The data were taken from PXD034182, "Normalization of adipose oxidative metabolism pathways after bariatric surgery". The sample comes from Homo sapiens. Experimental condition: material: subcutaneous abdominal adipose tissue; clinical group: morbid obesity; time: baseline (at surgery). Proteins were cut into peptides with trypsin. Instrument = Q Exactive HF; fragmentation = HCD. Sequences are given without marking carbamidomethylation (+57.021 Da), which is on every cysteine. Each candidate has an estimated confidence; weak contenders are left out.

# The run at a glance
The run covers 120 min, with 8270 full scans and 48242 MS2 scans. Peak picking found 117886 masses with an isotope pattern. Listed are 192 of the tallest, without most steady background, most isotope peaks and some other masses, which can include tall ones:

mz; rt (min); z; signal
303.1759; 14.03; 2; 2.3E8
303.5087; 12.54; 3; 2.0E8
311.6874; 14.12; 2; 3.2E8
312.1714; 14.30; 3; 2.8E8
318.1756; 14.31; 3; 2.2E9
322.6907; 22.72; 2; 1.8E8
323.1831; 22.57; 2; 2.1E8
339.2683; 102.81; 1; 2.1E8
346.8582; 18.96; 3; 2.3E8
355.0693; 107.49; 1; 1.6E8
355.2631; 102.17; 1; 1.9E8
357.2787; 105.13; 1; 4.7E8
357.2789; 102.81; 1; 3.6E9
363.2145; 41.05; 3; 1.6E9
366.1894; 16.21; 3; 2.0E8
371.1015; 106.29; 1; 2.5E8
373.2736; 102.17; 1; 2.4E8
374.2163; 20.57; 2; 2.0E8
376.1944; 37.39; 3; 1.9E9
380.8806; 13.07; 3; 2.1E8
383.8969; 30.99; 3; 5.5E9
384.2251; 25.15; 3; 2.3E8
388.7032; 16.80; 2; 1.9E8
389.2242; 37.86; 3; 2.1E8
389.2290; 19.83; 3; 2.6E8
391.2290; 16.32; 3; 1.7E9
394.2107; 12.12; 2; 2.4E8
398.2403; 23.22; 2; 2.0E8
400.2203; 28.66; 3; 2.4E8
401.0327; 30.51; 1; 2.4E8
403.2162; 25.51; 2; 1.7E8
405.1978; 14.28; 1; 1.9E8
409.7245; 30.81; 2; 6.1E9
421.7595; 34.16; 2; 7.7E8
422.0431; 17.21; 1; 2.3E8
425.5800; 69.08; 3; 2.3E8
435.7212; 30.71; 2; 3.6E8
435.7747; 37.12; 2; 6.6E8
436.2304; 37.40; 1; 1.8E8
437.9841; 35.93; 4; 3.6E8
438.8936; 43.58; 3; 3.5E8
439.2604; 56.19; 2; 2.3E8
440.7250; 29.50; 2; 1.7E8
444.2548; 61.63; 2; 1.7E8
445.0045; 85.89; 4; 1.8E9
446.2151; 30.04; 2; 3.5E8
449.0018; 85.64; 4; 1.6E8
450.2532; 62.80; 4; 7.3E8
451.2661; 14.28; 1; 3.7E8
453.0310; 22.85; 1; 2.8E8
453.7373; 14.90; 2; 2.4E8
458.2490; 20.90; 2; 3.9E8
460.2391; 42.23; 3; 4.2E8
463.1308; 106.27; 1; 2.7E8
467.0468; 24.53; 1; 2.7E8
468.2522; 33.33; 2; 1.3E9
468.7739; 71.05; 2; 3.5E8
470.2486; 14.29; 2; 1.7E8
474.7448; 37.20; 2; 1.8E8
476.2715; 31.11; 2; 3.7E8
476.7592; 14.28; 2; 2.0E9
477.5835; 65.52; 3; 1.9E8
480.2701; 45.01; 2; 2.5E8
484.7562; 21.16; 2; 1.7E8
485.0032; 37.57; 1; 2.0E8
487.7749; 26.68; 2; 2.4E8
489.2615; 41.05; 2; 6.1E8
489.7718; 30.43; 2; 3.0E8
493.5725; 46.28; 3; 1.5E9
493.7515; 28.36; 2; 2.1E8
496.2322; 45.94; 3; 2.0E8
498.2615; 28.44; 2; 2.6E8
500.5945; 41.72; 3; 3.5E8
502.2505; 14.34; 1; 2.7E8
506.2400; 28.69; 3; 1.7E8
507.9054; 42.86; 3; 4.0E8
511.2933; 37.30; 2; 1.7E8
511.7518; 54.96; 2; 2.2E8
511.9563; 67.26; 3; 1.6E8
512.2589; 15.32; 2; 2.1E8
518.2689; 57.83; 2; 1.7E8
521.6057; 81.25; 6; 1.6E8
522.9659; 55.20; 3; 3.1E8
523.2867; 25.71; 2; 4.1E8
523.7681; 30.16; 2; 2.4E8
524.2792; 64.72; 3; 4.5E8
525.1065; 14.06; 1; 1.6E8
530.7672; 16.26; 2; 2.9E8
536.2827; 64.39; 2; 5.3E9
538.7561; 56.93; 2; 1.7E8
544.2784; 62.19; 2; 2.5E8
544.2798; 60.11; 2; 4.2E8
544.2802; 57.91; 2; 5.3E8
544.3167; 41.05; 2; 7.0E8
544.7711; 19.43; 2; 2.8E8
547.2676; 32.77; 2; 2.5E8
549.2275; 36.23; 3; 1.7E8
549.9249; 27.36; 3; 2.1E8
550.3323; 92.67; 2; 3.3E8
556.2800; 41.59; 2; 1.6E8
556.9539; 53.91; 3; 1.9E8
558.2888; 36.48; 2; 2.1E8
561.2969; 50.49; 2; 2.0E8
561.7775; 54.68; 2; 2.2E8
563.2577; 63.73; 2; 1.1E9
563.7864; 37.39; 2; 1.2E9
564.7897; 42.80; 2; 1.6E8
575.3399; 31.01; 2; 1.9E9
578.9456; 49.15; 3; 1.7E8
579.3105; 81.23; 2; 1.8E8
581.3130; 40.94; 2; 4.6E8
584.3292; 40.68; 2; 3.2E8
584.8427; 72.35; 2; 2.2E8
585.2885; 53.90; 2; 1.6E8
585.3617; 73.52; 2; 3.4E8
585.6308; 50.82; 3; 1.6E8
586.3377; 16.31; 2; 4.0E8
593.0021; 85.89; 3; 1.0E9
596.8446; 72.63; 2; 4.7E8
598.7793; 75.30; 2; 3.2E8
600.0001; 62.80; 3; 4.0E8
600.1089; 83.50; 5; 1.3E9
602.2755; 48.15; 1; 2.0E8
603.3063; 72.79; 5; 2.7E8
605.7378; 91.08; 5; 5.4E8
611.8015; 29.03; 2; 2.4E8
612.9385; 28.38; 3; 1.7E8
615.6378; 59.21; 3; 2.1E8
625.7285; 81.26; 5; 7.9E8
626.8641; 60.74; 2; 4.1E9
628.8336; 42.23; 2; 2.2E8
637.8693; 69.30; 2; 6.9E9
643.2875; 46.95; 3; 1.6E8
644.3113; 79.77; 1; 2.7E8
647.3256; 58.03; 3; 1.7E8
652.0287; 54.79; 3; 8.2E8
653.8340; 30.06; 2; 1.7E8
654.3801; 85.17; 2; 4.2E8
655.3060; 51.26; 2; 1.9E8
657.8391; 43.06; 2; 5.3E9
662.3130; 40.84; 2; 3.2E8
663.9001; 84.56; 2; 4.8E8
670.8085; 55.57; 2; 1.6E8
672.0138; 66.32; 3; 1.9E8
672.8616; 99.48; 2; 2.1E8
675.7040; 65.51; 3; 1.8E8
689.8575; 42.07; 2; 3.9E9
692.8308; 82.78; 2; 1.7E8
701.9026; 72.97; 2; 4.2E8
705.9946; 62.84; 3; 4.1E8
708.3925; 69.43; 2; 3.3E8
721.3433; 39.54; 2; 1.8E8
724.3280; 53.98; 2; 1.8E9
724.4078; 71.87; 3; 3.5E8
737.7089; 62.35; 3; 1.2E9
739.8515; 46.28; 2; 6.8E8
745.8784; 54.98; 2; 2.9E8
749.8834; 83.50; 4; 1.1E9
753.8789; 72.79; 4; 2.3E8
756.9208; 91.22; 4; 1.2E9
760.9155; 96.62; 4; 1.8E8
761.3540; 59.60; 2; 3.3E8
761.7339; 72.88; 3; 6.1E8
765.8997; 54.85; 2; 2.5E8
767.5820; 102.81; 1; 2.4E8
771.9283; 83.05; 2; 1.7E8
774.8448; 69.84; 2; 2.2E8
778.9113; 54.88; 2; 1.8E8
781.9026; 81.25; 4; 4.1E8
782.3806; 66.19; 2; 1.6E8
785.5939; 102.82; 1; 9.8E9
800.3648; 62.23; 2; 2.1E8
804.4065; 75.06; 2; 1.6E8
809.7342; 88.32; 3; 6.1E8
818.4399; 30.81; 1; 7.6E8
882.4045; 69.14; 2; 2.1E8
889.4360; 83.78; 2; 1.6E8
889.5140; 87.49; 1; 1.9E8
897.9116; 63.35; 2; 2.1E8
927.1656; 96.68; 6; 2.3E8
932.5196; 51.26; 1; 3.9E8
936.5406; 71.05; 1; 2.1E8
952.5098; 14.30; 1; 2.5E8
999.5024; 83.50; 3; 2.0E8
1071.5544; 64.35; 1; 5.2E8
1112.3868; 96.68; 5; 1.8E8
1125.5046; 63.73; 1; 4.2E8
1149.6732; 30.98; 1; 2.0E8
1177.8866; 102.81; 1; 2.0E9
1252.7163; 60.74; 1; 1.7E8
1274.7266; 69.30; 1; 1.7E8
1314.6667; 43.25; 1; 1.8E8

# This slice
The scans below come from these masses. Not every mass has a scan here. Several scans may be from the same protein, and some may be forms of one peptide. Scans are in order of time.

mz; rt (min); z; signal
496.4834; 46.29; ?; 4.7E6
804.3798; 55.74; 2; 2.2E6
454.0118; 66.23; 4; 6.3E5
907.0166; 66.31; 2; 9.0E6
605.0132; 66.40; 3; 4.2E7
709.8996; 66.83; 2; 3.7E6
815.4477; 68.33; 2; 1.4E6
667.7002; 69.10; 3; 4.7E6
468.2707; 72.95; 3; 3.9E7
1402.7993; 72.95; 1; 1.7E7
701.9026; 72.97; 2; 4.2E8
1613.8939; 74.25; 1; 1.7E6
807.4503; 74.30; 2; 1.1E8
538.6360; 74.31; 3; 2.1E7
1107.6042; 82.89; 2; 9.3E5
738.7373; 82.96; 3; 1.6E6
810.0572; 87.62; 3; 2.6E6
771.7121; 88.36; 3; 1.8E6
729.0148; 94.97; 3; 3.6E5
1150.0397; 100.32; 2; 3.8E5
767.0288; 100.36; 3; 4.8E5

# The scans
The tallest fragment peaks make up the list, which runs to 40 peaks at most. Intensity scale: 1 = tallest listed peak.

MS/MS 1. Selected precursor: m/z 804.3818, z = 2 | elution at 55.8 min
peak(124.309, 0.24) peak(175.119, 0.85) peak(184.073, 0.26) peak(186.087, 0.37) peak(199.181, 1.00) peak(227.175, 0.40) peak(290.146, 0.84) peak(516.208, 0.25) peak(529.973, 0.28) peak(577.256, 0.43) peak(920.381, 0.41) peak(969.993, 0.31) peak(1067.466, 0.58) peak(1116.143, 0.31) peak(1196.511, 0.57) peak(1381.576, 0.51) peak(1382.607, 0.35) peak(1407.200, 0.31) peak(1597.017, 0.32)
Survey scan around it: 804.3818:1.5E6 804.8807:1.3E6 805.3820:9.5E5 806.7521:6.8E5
Sequence: ILGQEFDEVTADDR, 0.99
Assigned peaks: 175.119 [y1]; 186.087 [GQ internal]; 199.181 [a2]; 227.175 [b2]; 290.146 [y2]; 577.256 [y5]; 920.381 [y8]; 1067.466 [y9]; 1196.511 [y10]; 1381.576 [y12]

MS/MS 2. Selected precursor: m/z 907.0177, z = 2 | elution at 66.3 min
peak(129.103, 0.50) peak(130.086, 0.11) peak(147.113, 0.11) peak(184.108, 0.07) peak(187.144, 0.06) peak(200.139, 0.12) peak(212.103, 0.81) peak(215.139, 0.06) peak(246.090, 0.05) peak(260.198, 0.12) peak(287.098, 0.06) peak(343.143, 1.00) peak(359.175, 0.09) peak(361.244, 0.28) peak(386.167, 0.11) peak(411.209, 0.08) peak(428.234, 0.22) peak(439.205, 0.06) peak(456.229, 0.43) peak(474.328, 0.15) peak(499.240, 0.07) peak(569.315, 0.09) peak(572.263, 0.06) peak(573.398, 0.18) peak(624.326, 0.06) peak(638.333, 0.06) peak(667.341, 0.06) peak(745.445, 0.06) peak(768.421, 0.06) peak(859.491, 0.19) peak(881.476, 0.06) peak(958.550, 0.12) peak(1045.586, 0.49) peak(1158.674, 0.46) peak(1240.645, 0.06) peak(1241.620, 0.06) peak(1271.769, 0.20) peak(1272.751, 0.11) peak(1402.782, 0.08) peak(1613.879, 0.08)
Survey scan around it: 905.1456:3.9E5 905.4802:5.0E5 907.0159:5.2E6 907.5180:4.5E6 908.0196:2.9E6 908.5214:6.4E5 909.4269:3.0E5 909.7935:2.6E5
Sequence: AKPNMIISVNGDVITIK, 0.99
Assigned peaks: 129.103 [y1-18]; 130.086 [y1-17]; 147.113 [y1]; 184.108 [PN-28 internal]; 187.144 [IT-28 internal]; 200.139 [b2]; 212.103 [PN internal]; 215.139 [IT internal]; 246.090 [NM internal]; 260.198 [y2]; 287.098 [NGD internal]; 343.143 [PNM internal]; 359.175 [NMI internal]; 361.244 [y3]; 386.167 [VNGD internal]; 428.234 [b8(2+)]; 456.229 [PNMI internal]; 474.328 [y4]; 569.315 [PNMII internal]; 573.398 [y5]; 638.333 [b6-17]; 745.445 [y7]; 768.421 [b15-18(2+)]; 859.491 [y8]; 958.550 [y9]; 1045.586 [y10]; 1158.674 [y11]; 1240.645 [b12]; 1271.769 [y12]; 1402.782 [y13]; 1613.879 [y15]

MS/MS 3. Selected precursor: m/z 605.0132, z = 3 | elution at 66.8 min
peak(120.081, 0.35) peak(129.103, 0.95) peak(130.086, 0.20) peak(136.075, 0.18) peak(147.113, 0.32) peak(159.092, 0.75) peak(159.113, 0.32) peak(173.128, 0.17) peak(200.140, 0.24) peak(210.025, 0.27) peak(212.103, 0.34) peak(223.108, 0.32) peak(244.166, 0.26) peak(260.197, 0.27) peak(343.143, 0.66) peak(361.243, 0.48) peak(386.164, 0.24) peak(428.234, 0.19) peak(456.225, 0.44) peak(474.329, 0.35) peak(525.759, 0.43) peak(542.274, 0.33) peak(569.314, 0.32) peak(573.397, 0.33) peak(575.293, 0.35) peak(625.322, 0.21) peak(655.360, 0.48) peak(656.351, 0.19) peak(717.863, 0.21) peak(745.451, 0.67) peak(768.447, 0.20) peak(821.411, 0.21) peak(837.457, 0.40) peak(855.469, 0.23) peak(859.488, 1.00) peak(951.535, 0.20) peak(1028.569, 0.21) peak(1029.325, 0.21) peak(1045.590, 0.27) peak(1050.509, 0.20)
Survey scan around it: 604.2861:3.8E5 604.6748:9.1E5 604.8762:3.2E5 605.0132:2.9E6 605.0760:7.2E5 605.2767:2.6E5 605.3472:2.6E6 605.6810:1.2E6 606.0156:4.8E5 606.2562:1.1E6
The same neutral mass as scan 2, at another charge and at about the same time. The peaks in common include scan 2's y1, y2, y3, y4, y5, y7, y8 and y10.
Sequence: AKPNMIISVNGDVITIK, 0.99
Assigned peaks: 129.103 [y1-18]; 130.086 [y1-17]; 147.113 [y1]; 200.140 [b2]; 212.103 [PN internal]; 260.197 [y2]; 343.143 [PNM internal]; 361.243 [y3]; 386.164 [VNGD internal]; 456.225 [PNMI internal]; 474.329 [y4]; 542.274 [b5]; 569.314 [PNMII internal]; 573.397 [y5]; 655.360 [b6]; 745.451 [y7]; 768.447 [b7]; 837.457 [b8-18]; 855.469 [b8]; 859.488 [y8]; 1028.569 [y10-17]; 1045.590 [y10]

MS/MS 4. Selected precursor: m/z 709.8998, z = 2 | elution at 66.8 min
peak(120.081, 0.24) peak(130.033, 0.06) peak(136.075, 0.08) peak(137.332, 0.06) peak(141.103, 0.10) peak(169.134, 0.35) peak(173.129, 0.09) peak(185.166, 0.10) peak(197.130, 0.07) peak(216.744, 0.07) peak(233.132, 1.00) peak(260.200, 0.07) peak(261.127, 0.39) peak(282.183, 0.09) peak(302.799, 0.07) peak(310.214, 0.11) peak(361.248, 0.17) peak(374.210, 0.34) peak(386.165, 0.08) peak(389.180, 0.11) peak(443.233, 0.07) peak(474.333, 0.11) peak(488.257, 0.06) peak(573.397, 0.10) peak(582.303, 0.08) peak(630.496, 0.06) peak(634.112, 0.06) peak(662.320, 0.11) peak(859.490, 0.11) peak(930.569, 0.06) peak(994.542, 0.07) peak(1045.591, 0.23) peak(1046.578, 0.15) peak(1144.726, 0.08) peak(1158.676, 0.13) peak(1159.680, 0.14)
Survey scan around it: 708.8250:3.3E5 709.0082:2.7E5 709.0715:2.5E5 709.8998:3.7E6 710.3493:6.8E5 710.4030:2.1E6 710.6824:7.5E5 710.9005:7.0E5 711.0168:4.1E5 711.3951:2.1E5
Relative to scan 3, this peptide measures about 394.23 Da lighter. The peaks in common include scan 3's y2, y3, y4, y5, y8 and y10. Moved by the same mass: that scan's b6 to 261.127 (b2 here), b7 to 374.210 (b3 here).
Sequence: M(+15.99)IISVNGDVITIK, 0.99
Assigned peaks: 197.130 [b2-64]; 233.132 [a2]; 260.200 [y2]; 261.127 [b2]; 310.214 [b3-64]; 361.248 [y3]; 374.210 [b3]; 386.165 [VNGD internal]; 443.233 [b4-18]; 474.333 [y4]; 573.397 [y5]; 859.490 [y8]; 1045.591 [y10]; 1158.676 [y11]; 1159.680 [y11 iso1]

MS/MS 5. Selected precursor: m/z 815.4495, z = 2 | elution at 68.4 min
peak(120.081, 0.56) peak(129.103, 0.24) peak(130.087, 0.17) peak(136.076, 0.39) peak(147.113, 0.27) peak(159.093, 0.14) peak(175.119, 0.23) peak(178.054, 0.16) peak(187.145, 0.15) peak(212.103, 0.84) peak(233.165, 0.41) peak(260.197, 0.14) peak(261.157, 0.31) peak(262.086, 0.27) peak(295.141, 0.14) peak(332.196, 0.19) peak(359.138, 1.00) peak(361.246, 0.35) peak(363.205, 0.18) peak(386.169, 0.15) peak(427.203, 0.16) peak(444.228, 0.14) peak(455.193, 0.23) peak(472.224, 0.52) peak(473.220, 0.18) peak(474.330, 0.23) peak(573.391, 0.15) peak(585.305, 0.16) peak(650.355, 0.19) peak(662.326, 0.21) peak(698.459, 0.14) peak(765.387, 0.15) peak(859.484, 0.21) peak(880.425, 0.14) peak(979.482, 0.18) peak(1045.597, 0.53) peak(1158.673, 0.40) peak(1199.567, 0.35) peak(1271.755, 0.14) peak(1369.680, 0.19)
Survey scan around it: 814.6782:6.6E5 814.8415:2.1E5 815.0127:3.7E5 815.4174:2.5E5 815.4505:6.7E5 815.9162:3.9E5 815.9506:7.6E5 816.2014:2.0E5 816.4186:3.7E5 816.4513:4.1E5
Against scan 4, this peptide measures about 211.10 Da heavier. The peaks in common include scan 4's y2, y3, y4, y5, y8, y10 and y11. Shifted by that mass: scan 4's b2 to 472.224 (b4 here), b3 to 585.305 (b5 here).
Sequence: PNM(+15.99)IISVNGDVITIK, 0.99
Assigned peaks: 129.103 [y1-18]; 130.087 [y1-17]; 147.113 [y1]; 212.103 [b2]; 260.197 [y2]; 262.086 [NM(+15.99) internal]; 295.141 [b3-64]; 359.138 [b3]; 361.246 [y3]; 386.169 [VNGD internal]; 444.228 [a4]; 455.193 [b4-17]; 472.224 [b4]; 474.330 [y4]; 573.391 [y5]; 585.305 [b5]; 859.484 [y8]; 1045.597 [y10]; 1158.673 [y11]; 1271.755 [y12]

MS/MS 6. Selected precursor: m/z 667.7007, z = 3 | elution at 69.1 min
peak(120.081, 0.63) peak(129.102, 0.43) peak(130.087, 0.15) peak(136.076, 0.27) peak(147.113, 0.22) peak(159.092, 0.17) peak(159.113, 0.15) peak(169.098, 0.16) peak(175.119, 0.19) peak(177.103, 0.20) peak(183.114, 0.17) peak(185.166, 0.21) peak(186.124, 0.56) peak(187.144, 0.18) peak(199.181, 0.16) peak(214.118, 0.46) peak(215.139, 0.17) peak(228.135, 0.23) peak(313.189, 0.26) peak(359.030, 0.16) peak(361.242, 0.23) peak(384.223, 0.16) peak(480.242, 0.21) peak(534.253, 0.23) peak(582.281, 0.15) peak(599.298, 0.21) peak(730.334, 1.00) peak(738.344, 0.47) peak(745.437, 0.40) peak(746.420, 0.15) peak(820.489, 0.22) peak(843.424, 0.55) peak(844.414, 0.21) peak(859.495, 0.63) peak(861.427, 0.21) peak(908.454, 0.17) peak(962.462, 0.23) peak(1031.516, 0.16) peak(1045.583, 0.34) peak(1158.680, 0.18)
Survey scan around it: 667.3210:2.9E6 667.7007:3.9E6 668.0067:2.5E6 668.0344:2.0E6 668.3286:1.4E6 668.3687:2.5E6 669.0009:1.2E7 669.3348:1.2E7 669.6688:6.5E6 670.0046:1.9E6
Relative to scan 2, this peptide measures about 188.06 Da heavier. Shared peaks include scan 2's y1, y3, y7, y8, y10 and y11.
Sequence: GMAKPNMIISVNGDVITIK, 0.90
Assigned peaks: 129.102 [y1-18]; 130.087 [y1-17]; 147.113 [y1]; 361.242 [y3]; 582.281 [b6-17]; 599.298 [b6]; 730.334 [b7]; 745.437 [y7]; 843.424 [b8]; 859.495 [y8]; 1045.583 [y10]; 1158.680 [y11]

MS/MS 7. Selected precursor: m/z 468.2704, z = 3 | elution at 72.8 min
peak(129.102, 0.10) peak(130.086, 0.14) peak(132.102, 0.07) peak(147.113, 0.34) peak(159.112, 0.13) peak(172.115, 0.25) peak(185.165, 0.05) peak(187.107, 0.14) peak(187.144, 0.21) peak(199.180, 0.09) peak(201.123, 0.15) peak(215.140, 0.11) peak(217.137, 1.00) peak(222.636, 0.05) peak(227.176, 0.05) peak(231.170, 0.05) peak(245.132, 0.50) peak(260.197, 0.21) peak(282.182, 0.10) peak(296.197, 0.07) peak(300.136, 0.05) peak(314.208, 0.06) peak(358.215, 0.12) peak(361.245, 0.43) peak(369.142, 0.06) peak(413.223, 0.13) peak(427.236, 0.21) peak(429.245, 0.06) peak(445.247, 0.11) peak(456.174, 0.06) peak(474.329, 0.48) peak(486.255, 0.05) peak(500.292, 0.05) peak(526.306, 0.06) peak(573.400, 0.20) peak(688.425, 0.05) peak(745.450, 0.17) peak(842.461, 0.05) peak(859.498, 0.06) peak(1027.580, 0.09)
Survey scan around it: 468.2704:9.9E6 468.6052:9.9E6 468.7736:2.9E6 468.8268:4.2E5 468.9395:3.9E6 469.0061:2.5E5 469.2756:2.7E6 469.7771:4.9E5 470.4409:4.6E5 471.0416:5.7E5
Compared with scan 4, the neutral mass is about 16.00 Da lighter. Recurring here: that scan's y2, y3, y4, y5 and y8. Moved by the same mass: scan 4's b2 to 245.132, b3 to 358.215.
Sequence: MIISVNGDVITIK, 0.99
Assigned peaks: 129.102 [y1-18]; 130.086 [y1-17]; 147.113 [y1]; 159.112 [SV-28 internal]; 187.107 [SV internal]; 187.144 [IT-28 internal]; 199.180 [II-28 internal]; 201.123 [IS internal]; 215.140 [IT internal]; 217.137 [a2]; 227.176 [II internal]; 245.132 [b2]; 260.197 [y2]; 296.197 [IIS-18 internal]; 314.208 [IIS internal]; 358.215 [b3]; 361.245 [y3]; 427.236 [b4-18]; 445.247 [b4]; 474.329 [y4]; 526.306 [b5-18]; 573.400 [y5]; 688.425 [y6]; 745.450 [y7]; 842.461 [y8-17]; 859.498 [y8]; 1027.580 [y10-18]

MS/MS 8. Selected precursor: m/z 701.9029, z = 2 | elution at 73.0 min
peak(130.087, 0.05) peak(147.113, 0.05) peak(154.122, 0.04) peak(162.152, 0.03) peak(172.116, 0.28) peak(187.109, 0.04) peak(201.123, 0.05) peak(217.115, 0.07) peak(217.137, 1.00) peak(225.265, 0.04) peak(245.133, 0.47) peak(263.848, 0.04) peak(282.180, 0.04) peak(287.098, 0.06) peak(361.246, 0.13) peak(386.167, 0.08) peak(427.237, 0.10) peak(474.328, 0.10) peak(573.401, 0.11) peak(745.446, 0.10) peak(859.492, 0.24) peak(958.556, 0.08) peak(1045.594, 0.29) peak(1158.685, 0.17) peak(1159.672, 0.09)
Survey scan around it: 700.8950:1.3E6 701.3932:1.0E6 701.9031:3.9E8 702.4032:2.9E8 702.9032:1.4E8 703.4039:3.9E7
The same neutral mass as scan 7, at another charge and at about the same time. Shared peaks include scan 7's b2, y1, y3, y4, y5, y7 and y8.
Sequence: MIISVNGDVITIK, 0.99
Assigned peaks: 130.087 [y1-17]; 147.113 [y1]; 187.109 [SV internal]; 201.123 [IS internal]; 217.137 [a2]; 245.133 [b2]; 287.098 [NGD internal]; 361.246 [y3]; 386.167 [VNGD internal]; 427.237 [b4-18]; 474.328 [y4]; 573.401 [y5]; 745.446 [y7]; 859.492 [y8]; 958.556 [y9]; 1045.594 [y10]; 1158.685 [y11]

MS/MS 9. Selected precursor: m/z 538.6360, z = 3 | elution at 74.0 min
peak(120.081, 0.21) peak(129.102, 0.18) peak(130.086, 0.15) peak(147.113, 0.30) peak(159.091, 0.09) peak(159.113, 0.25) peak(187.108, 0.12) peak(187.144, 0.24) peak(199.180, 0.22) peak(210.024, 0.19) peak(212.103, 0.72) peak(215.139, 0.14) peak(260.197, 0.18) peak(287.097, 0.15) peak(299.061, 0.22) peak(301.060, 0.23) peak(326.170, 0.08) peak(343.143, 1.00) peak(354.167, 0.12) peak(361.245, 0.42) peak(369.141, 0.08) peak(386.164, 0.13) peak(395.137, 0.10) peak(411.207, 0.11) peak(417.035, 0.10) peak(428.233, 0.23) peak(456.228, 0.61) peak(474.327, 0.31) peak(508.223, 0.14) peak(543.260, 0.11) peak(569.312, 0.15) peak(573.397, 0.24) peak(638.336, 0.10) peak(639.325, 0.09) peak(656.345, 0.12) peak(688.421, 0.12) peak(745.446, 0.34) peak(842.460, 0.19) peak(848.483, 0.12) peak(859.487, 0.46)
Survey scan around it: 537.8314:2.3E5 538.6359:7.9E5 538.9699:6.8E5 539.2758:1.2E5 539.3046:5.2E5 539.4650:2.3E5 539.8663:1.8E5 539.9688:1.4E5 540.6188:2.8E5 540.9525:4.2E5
Compared with scan 5, the neutral mass is about 16.00 Da lighter. Shared peaks include that scan's b2, y1, y2, y3, y4, y5 and y8. Moved by the same mass: that scan's b3 to 343.143, b4 to 456.228, b5 to 569.312.
Sequence: PNMIISVNGDVITIK, 0.99
Assigned peaks: 129.102 [y1-18]; 130.086 [y1-17]; 147.113 [y1]; 159.113 [SV-28 internal]; 187.108 [SV internal]; 187.144 [IT-28 internal]; 212.103 [b2]; 215.139 [IT internal]; 260.197 [y2]; 287.097 [NGD internal]; 343.143 [b3]; 361.245 [y3]; 386.164 [VNGD internal]; 428.233 [a4]; 456.228 [b4]; 474.327 [y4]; 569.312 [b5]; 573.397 [y5]; 638.336 [b6-18]; 656.345 [b6]; 688.421 [y6]; 745.446 [y7]; 842.460 [y8-17]; 859.487 [y8]

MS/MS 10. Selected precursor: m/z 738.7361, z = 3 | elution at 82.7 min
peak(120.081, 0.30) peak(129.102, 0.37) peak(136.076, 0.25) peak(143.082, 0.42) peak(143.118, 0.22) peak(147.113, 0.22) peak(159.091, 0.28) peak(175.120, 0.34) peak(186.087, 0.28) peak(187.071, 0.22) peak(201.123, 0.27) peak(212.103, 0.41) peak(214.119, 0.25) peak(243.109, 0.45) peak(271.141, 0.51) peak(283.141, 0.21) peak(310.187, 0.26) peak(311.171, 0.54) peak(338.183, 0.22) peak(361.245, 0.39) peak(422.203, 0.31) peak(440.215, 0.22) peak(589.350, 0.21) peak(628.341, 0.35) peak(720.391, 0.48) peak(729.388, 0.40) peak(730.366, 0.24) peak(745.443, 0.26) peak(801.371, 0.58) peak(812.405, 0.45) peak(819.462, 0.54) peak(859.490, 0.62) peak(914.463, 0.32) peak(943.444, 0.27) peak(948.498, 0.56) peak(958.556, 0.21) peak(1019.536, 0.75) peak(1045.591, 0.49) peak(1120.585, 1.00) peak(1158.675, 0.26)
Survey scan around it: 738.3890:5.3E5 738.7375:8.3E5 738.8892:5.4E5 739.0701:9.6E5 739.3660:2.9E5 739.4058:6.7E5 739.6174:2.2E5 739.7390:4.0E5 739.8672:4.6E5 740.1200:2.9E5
Against scan 6, this peptide measures about 213.11 Da heavier. Shared peaks include that scan's y1, y3, y7, y8, y10 and y11. Moved by the same mass: scan 6's b6 to 812.405 (b8 here), b7 to 943.444 (b9 here).
Sequence: (+43.01)-VAGMAKPNMIISVNGDVITIK, 0.90
Assigned peaks: 129.102 [y1-18]; 143.082 [b1]; 147.113 [y1]; 214.119 [b2]; 271.141 [b3]; 361.245 [y3]; 745.443 [y7]; 812.405 [b8]; 859.490 [y8]; 943.444 [b9]; 958.556 [y9]; 1045.591 [y10]; 1158.675 [y11]

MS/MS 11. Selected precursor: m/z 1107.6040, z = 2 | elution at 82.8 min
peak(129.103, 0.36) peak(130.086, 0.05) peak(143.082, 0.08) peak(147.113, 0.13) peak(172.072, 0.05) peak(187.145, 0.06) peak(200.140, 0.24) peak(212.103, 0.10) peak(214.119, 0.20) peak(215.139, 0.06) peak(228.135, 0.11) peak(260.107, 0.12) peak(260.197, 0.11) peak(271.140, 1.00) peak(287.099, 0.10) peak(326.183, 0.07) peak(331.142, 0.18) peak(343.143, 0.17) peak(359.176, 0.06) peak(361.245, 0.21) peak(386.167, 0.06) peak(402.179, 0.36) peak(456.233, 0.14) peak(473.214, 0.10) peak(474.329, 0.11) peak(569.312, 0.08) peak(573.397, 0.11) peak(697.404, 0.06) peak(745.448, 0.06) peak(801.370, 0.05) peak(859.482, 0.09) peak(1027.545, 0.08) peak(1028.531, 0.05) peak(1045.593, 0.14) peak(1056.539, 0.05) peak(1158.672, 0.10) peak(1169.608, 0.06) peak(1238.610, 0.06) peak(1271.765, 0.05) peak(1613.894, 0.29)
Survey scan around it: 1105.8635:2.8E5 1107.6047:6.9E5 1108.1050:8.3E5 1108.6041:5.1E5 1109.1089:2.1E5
Same neutral mass as scan 10, at another charge and at about the same time. Shared peaks include scan 10's b2, b3, y1, y3, y7, y8, y10 and y11.
Sequence: (+43.01)-VAGMAKPNMIISVNGDVITIK, 0.90
Assigned peaks: 129.103 [y1-18]; 130.086 [y1-17]; 143.082 [b1]; 147.113 [y1]; 172.072 [NG internal]; 187.145 [IT-28 internal]; 200.140 [AK internal]; 212.103 [PN internal]; 214.119 [b2]; 215.139 [IT internal]; 260.107 [AGM internal]; 260.197 [y2]; 271.140 [b3]; 287.099 [NGD internal]; 331.142 [AGMA internal]; 343.143 [PNM internal]; 359.176 [NMI internal]; 361.245 [y3]; 386.167 [VNGD internal]; 402.179 [b4]; 473.214 [b5]; 474.329 [y4]; 569.312 [PNMII internal]; 573.397 [y5]; 745.448 [y7]; 859.482 [y8]; 1045.593 [y10]; 1056.539 [b10]; 1158.672 [y11]; 1169.608 [b11]; 1271.765 [y12]; 1613.894 [y15]

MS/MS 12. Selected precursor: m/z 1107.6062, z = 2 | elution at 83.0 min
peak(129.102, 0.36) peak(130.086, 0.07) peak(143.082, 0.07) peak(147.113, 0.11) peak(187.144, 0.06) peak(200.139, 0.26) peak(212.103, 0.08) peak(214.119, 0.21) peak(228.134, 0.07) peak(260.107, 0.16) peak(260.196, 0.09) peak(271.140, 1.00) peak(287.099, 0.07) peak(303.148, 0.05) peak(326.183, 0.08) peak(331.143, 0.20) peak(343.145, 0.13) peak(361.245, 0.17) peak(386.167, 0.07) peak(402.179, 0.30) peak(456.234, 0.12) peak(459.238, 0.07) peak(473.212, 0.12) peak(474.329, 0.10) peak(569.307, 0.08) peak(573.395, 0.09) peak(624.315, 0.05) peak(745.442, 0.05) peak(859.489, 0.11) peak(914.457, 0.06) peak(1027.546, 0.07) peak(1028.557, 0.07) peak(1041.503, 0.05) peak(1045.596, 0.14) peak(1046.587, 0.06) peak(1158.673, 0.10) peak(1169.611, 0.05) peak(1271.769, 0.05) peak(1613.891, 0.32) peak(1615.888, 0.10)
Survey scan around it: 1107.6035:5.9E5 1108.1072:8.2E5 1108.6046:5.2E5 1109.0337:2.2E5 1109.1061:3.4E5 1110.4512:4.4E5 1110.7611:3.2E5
Same precursor as scan 11 and at about the same time. Recurring here: that scan's y3, y4, y5, y7, y8, y10, y11 and y15.
Sequence: (+43.01)-VAGMAKPNMIISVNGDVITIK, 0.90
Assigned peaks: 129.102 [y1-18]; 130.086 [y1-17]; 143.082 [b1]; 147.113 [y1]; 200.139 [AK internal]; 212.103 [PN internal]; 214.119 [b2]; 260.107 [AGM internal]; 260.196 [y2]; 271.140 [b3]; 287.099 [NGD internal]; 331.143 [AGMA internal]; 343.145 [PNM internal]; 361.245 [y3]; 386.167 [VNGD internal]; 402.179 [b4]; 474.329 [y4]; 569.307 [PNMII internal]; 573.395 [y5]; 745.442 [y7]; 859.489 [y8]; 1028.557 [y10-17]; 1045.596 [y10]; 1158.673 [y11]; 1169.611 [b11]; 1613.891 [y15]

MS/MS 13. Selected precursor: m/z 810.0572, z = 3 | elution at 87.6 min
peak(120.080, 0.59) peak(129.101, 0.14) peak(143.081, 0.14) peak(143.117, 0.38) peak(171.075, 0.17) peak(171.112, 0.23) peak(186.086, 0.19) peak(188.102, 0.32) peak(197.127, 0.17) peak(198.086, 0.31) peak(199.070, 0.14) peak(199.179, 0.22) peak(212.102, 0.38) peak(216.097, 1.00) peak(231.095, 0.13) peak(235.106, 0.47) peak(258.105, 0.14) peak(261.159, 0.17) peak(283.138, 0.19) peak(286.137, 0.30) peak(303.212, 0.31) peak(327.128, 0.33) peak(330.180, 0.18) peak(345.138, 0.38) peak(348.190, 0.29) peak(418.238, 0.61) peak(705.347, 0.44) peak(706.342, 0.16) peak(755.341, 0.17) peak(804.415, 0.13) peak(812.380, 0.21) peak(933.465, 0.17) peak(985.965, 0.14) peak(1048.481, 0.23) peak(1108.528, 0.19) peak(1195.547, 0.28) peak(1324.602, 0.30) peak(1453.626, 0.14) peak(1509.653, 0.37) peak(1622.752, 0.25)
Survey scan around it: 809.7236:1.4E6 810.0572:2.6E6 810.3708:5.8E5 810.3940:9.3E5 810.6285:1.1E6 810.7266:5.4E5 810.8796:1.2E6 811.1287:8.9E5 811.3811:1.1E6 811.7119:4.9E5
Sequence: NTEISFILGQEFDEVTADDRK isolated at M+1, 0.25
Assigned peaks: 120.080 [immonium F]; 129.101 [y1-18]; 143.117 [LG-28 internal]; 171.112 [LG internal]; 186.086 [GQ internal]; 188.102 [a2]; 198.086 [b2-18]; 199.070 [b2-17]; 216.097 [b2]; 231.095 [TE internal]; 235.106 [SF internal]; 258.105 [QE internal]; 261.159 [FI internal]; 303.212 [y2]; 327.128 [b3-18]; 330.180 [ISF-18 internal]; 345.138 [b3]; 348.190 [ISF internal]; 418.238 [y3]; 705.347 [y6]; 755.341 [y13(2+)]; 804.415 [y7]; 933.465 [y8]; 1048.481 [y9]; 1195.547 [y10]; 1324.602 [y11]; 1509.653 [y13]; 1622.752 [y14]

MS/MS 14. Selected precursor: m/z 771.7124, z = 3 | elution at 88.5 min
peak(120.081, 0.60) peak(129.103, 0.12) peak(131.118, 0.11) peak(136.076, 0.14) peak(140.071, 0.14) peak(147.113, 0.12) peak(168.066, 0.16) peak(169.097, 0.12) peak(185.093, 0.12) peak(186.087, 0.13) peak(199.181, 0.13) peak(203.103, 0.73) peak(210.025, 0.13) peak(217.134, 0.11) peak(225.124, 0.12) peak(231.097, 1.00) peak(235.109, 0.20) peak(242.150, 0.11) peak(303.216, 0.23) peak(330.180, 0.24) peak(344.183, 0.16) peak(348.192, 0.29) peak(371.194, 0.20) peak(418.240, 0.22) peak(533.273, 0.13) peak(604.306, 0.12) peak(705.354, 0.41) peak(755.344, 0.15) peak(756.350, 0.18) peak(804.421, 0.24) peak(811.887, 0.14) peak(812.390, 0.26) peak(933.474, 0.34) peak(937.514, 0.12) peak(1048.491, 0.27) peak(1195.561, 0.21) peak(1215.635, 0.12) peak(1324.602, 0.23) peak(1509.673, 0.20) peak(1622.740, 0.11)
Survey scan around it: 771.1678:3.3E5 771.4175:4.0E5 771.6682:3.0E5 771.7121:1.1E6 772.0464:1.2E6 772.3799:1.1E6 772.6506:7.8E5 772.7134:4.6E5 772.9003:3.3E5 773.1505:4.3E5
Sequence: TEISFILGQEFDEVTADDRK, 0.99
Assigned peaks: 120.081 [immonium F]; 129.103 [y1-18]; 147.113 [y1]; 186.087 [GQ internal]; 203.103 [a2]; 231.097 [b2]; 235.109 [SF internal]; 303.216 [y2]; 330.180 [ISF-18 internal]; 344.183 [b3]; 348.192 [ISF internal]; 418.240 [y3]; 533.273 [y4]; 604.306 [y5]; 705.354 [y6]; 755.344 [y13(2+)]; 804.421 [y7]; 811.887 [y14(2+)]; 812.390 [y14(2+) iso1]; 1048.491 [y9]; 1195.561 [y10]; 1324.602 [y11]; 1509.673 [y13]

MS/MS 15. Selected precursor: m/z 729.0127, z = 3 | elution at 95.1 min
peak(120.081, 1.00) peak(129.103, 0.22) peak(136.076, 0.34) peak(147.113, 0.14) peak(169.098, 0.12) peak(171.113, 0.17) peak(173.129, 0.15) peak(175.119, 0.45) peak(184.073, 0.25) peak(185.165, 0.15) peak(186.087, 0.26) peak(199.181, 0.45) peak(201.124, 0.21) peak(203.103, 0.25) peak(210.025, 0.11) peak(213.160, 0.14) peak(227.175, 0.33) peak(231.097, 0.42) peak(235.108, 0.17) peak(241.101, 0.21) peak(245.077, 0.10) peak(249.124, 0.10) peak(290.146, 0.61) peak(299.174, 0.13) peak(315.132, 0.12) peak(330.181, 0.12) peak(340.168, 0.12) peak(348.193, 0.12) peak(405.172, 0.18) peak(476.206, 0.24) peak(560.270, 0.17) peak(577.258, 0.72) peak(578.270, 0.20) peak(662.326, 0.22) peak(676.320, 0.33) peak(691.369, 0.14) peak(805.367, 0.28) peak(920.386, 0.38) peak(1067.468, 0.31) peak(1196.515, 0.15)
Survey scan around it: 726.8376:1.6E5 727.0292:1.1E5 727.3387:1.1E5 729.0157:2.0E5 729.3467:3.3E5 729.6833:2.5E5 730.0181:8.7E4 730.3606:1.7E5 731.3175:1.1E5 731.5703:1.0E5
Relative to scan 14, the neutral mass is about 128.10 Da lighter. Shared peaks include that scan's b2. Shifted by that mass: that scan's y2 to 175.119 (y1 here), y3 to 290.146 (y2 here), y4 to 405.172 (y3 here), y5 to 476.206 (y4 here), y6 to 577.258 (y5 here).
Sequence: TEISFILGQEFDEVTADDR, 0.99
Assigned peaks: 120.081 [immonium F]; 171.113 [LG internal]; 173.129 [IS-28 internal]; 175.119 [y1]; 186.087 [GQ internal]; 199.181 [IL-28 internal]; 201.124 [IS internal]; 203.103 [a2]; 227.175 [IL internal]; 231.097 [b2]; 235.108 [SF internal]; 245.077 [DE internal]; 290.146 [y2]; 299.174 [LGQ internal]; 315.132 [GQE internal]; 330.181 [ISF-18 internal]; 348.193 [ISF internal]; 405.172 [y3]; 476.206 [y4]; 560.270 [b5-18]; 577.258 [y5]; 676.320 [y6]; 691.369 [b6]; 805.367 [y7]; 920.386 [y8]; 1067.468 [y9]; 1196.515 [y10]

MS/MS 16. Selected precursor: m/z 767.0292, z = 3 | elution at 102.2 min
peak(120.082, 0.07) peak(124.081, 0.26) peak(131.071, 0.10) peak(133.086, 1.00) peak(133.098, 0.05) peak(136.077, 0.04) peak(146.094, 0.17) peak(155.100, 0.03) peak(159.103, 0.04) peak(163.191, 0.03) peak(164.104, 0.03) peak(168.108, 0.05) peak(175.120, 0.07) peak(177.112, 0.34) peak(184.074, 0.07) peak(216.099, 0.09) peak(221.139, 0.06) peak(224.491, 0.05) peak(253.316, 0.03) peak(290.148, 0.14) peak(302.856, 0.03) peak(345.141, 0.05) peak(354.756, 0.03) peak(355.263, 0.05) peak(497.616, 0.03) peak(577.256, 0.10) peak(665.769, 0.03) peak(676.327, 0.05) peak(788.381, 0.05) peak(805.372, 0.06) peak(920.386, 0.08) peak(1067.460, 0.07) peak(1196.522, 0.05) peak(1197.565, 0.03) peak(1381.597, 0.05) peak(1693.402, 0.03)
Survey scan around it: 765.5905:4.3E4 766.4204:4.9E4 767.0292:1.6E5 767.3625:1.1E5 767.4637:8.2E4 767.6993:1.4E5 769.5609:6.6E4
Against scan 15, this peptide measures about 114.05 Da heavier. Recurring here: that scan's y1, y2, y5, y6, y7, y8, y9 and y10. Moved by the same mass: scan 15's b2 to 345.141 (b3 here).
Sequence: NTEISFILGQEFDEVTADDR, 0.99
Assigned peaks: 120.082 [immonium F]; 175.120 [y1]; 216.099 [b2]; 290.148 [y2]; 345.141 [b3]; 577.256 [y5]; 676.327 [y6]; 788.381 [b7-17]; 805.372 [y7]; 920.386 [y8]; 1067.460 [y9]; 1196.522 [y10]; 1381.597 [y12]

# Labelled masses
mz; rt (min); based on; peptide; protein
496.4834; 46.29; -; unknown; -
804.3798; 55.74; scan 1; ILGQEFDEVTADDR; FABP4
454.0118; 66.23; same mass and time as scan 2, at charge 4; AKPNMIISVNGDVITIK; FABP4
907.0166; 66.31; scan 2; AKPNMIISVNGDVITIK; FABP4
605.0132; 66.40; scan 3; AKPNMIISVNGDVITIK; FABP4
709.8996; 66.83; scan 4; M(+15.99)IISVNGDVITIK; FABP4
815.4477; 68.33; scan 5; PNM(+15.99)IISVNGDVITIK; FABP4
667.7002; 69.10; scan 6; GMAKPNMIISVNGDVITIK; FABP4
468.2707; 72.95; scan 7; MIISVNGDVITIK; FABP4
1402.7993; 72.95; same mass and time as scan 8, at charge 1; MIISVNGDVITIK; FABP4
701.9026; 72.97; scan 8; MIISVNGDVITIK; FABP4
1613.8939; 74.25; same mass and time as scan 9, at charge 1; PNMIISVNGDVITIK; FABP4
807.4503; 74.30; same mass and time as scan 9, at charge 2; PNMIISVNGDVITIK; FABP4
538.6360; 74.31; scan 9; PNMIISVNGDVITIK; FABP4
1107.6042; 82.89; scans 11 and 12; (+43.01)-VAGMAKPNMIISVNGDVITIK; FABP4
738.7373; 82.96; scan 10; (+43.01)-VAGMAKPNMIISVNGDVITIK; FABP4
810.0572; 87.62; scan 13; NTEISFILGQEFDEVTADDRK isolated at M+1 (only a guess); FABP4, if the peptide is right
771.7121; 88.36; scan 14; TEISFILGQEFDEVTADDRK; FABP4
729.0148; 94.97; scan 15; TEISFILGQEFDEVTADDR; FABP4
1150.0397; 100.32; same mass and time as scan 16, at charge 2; NTEISFILGQEFDEVTADDR; FABP4
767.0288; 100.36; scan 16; NTEISFILGQEFDEVTADDR; FABP4

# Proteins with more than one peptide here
- Scans 1, 2, 3, 4, 5, 6, 7, 8, 9, 10, 11, 12, 14, 15 and 16: 9 peptides of Fatty acid-binding protein, adipocyte (FABP4, P15090). These scans cover residues 33-53 and 60-80 of its 132 residues. Scan 13 may belong here too.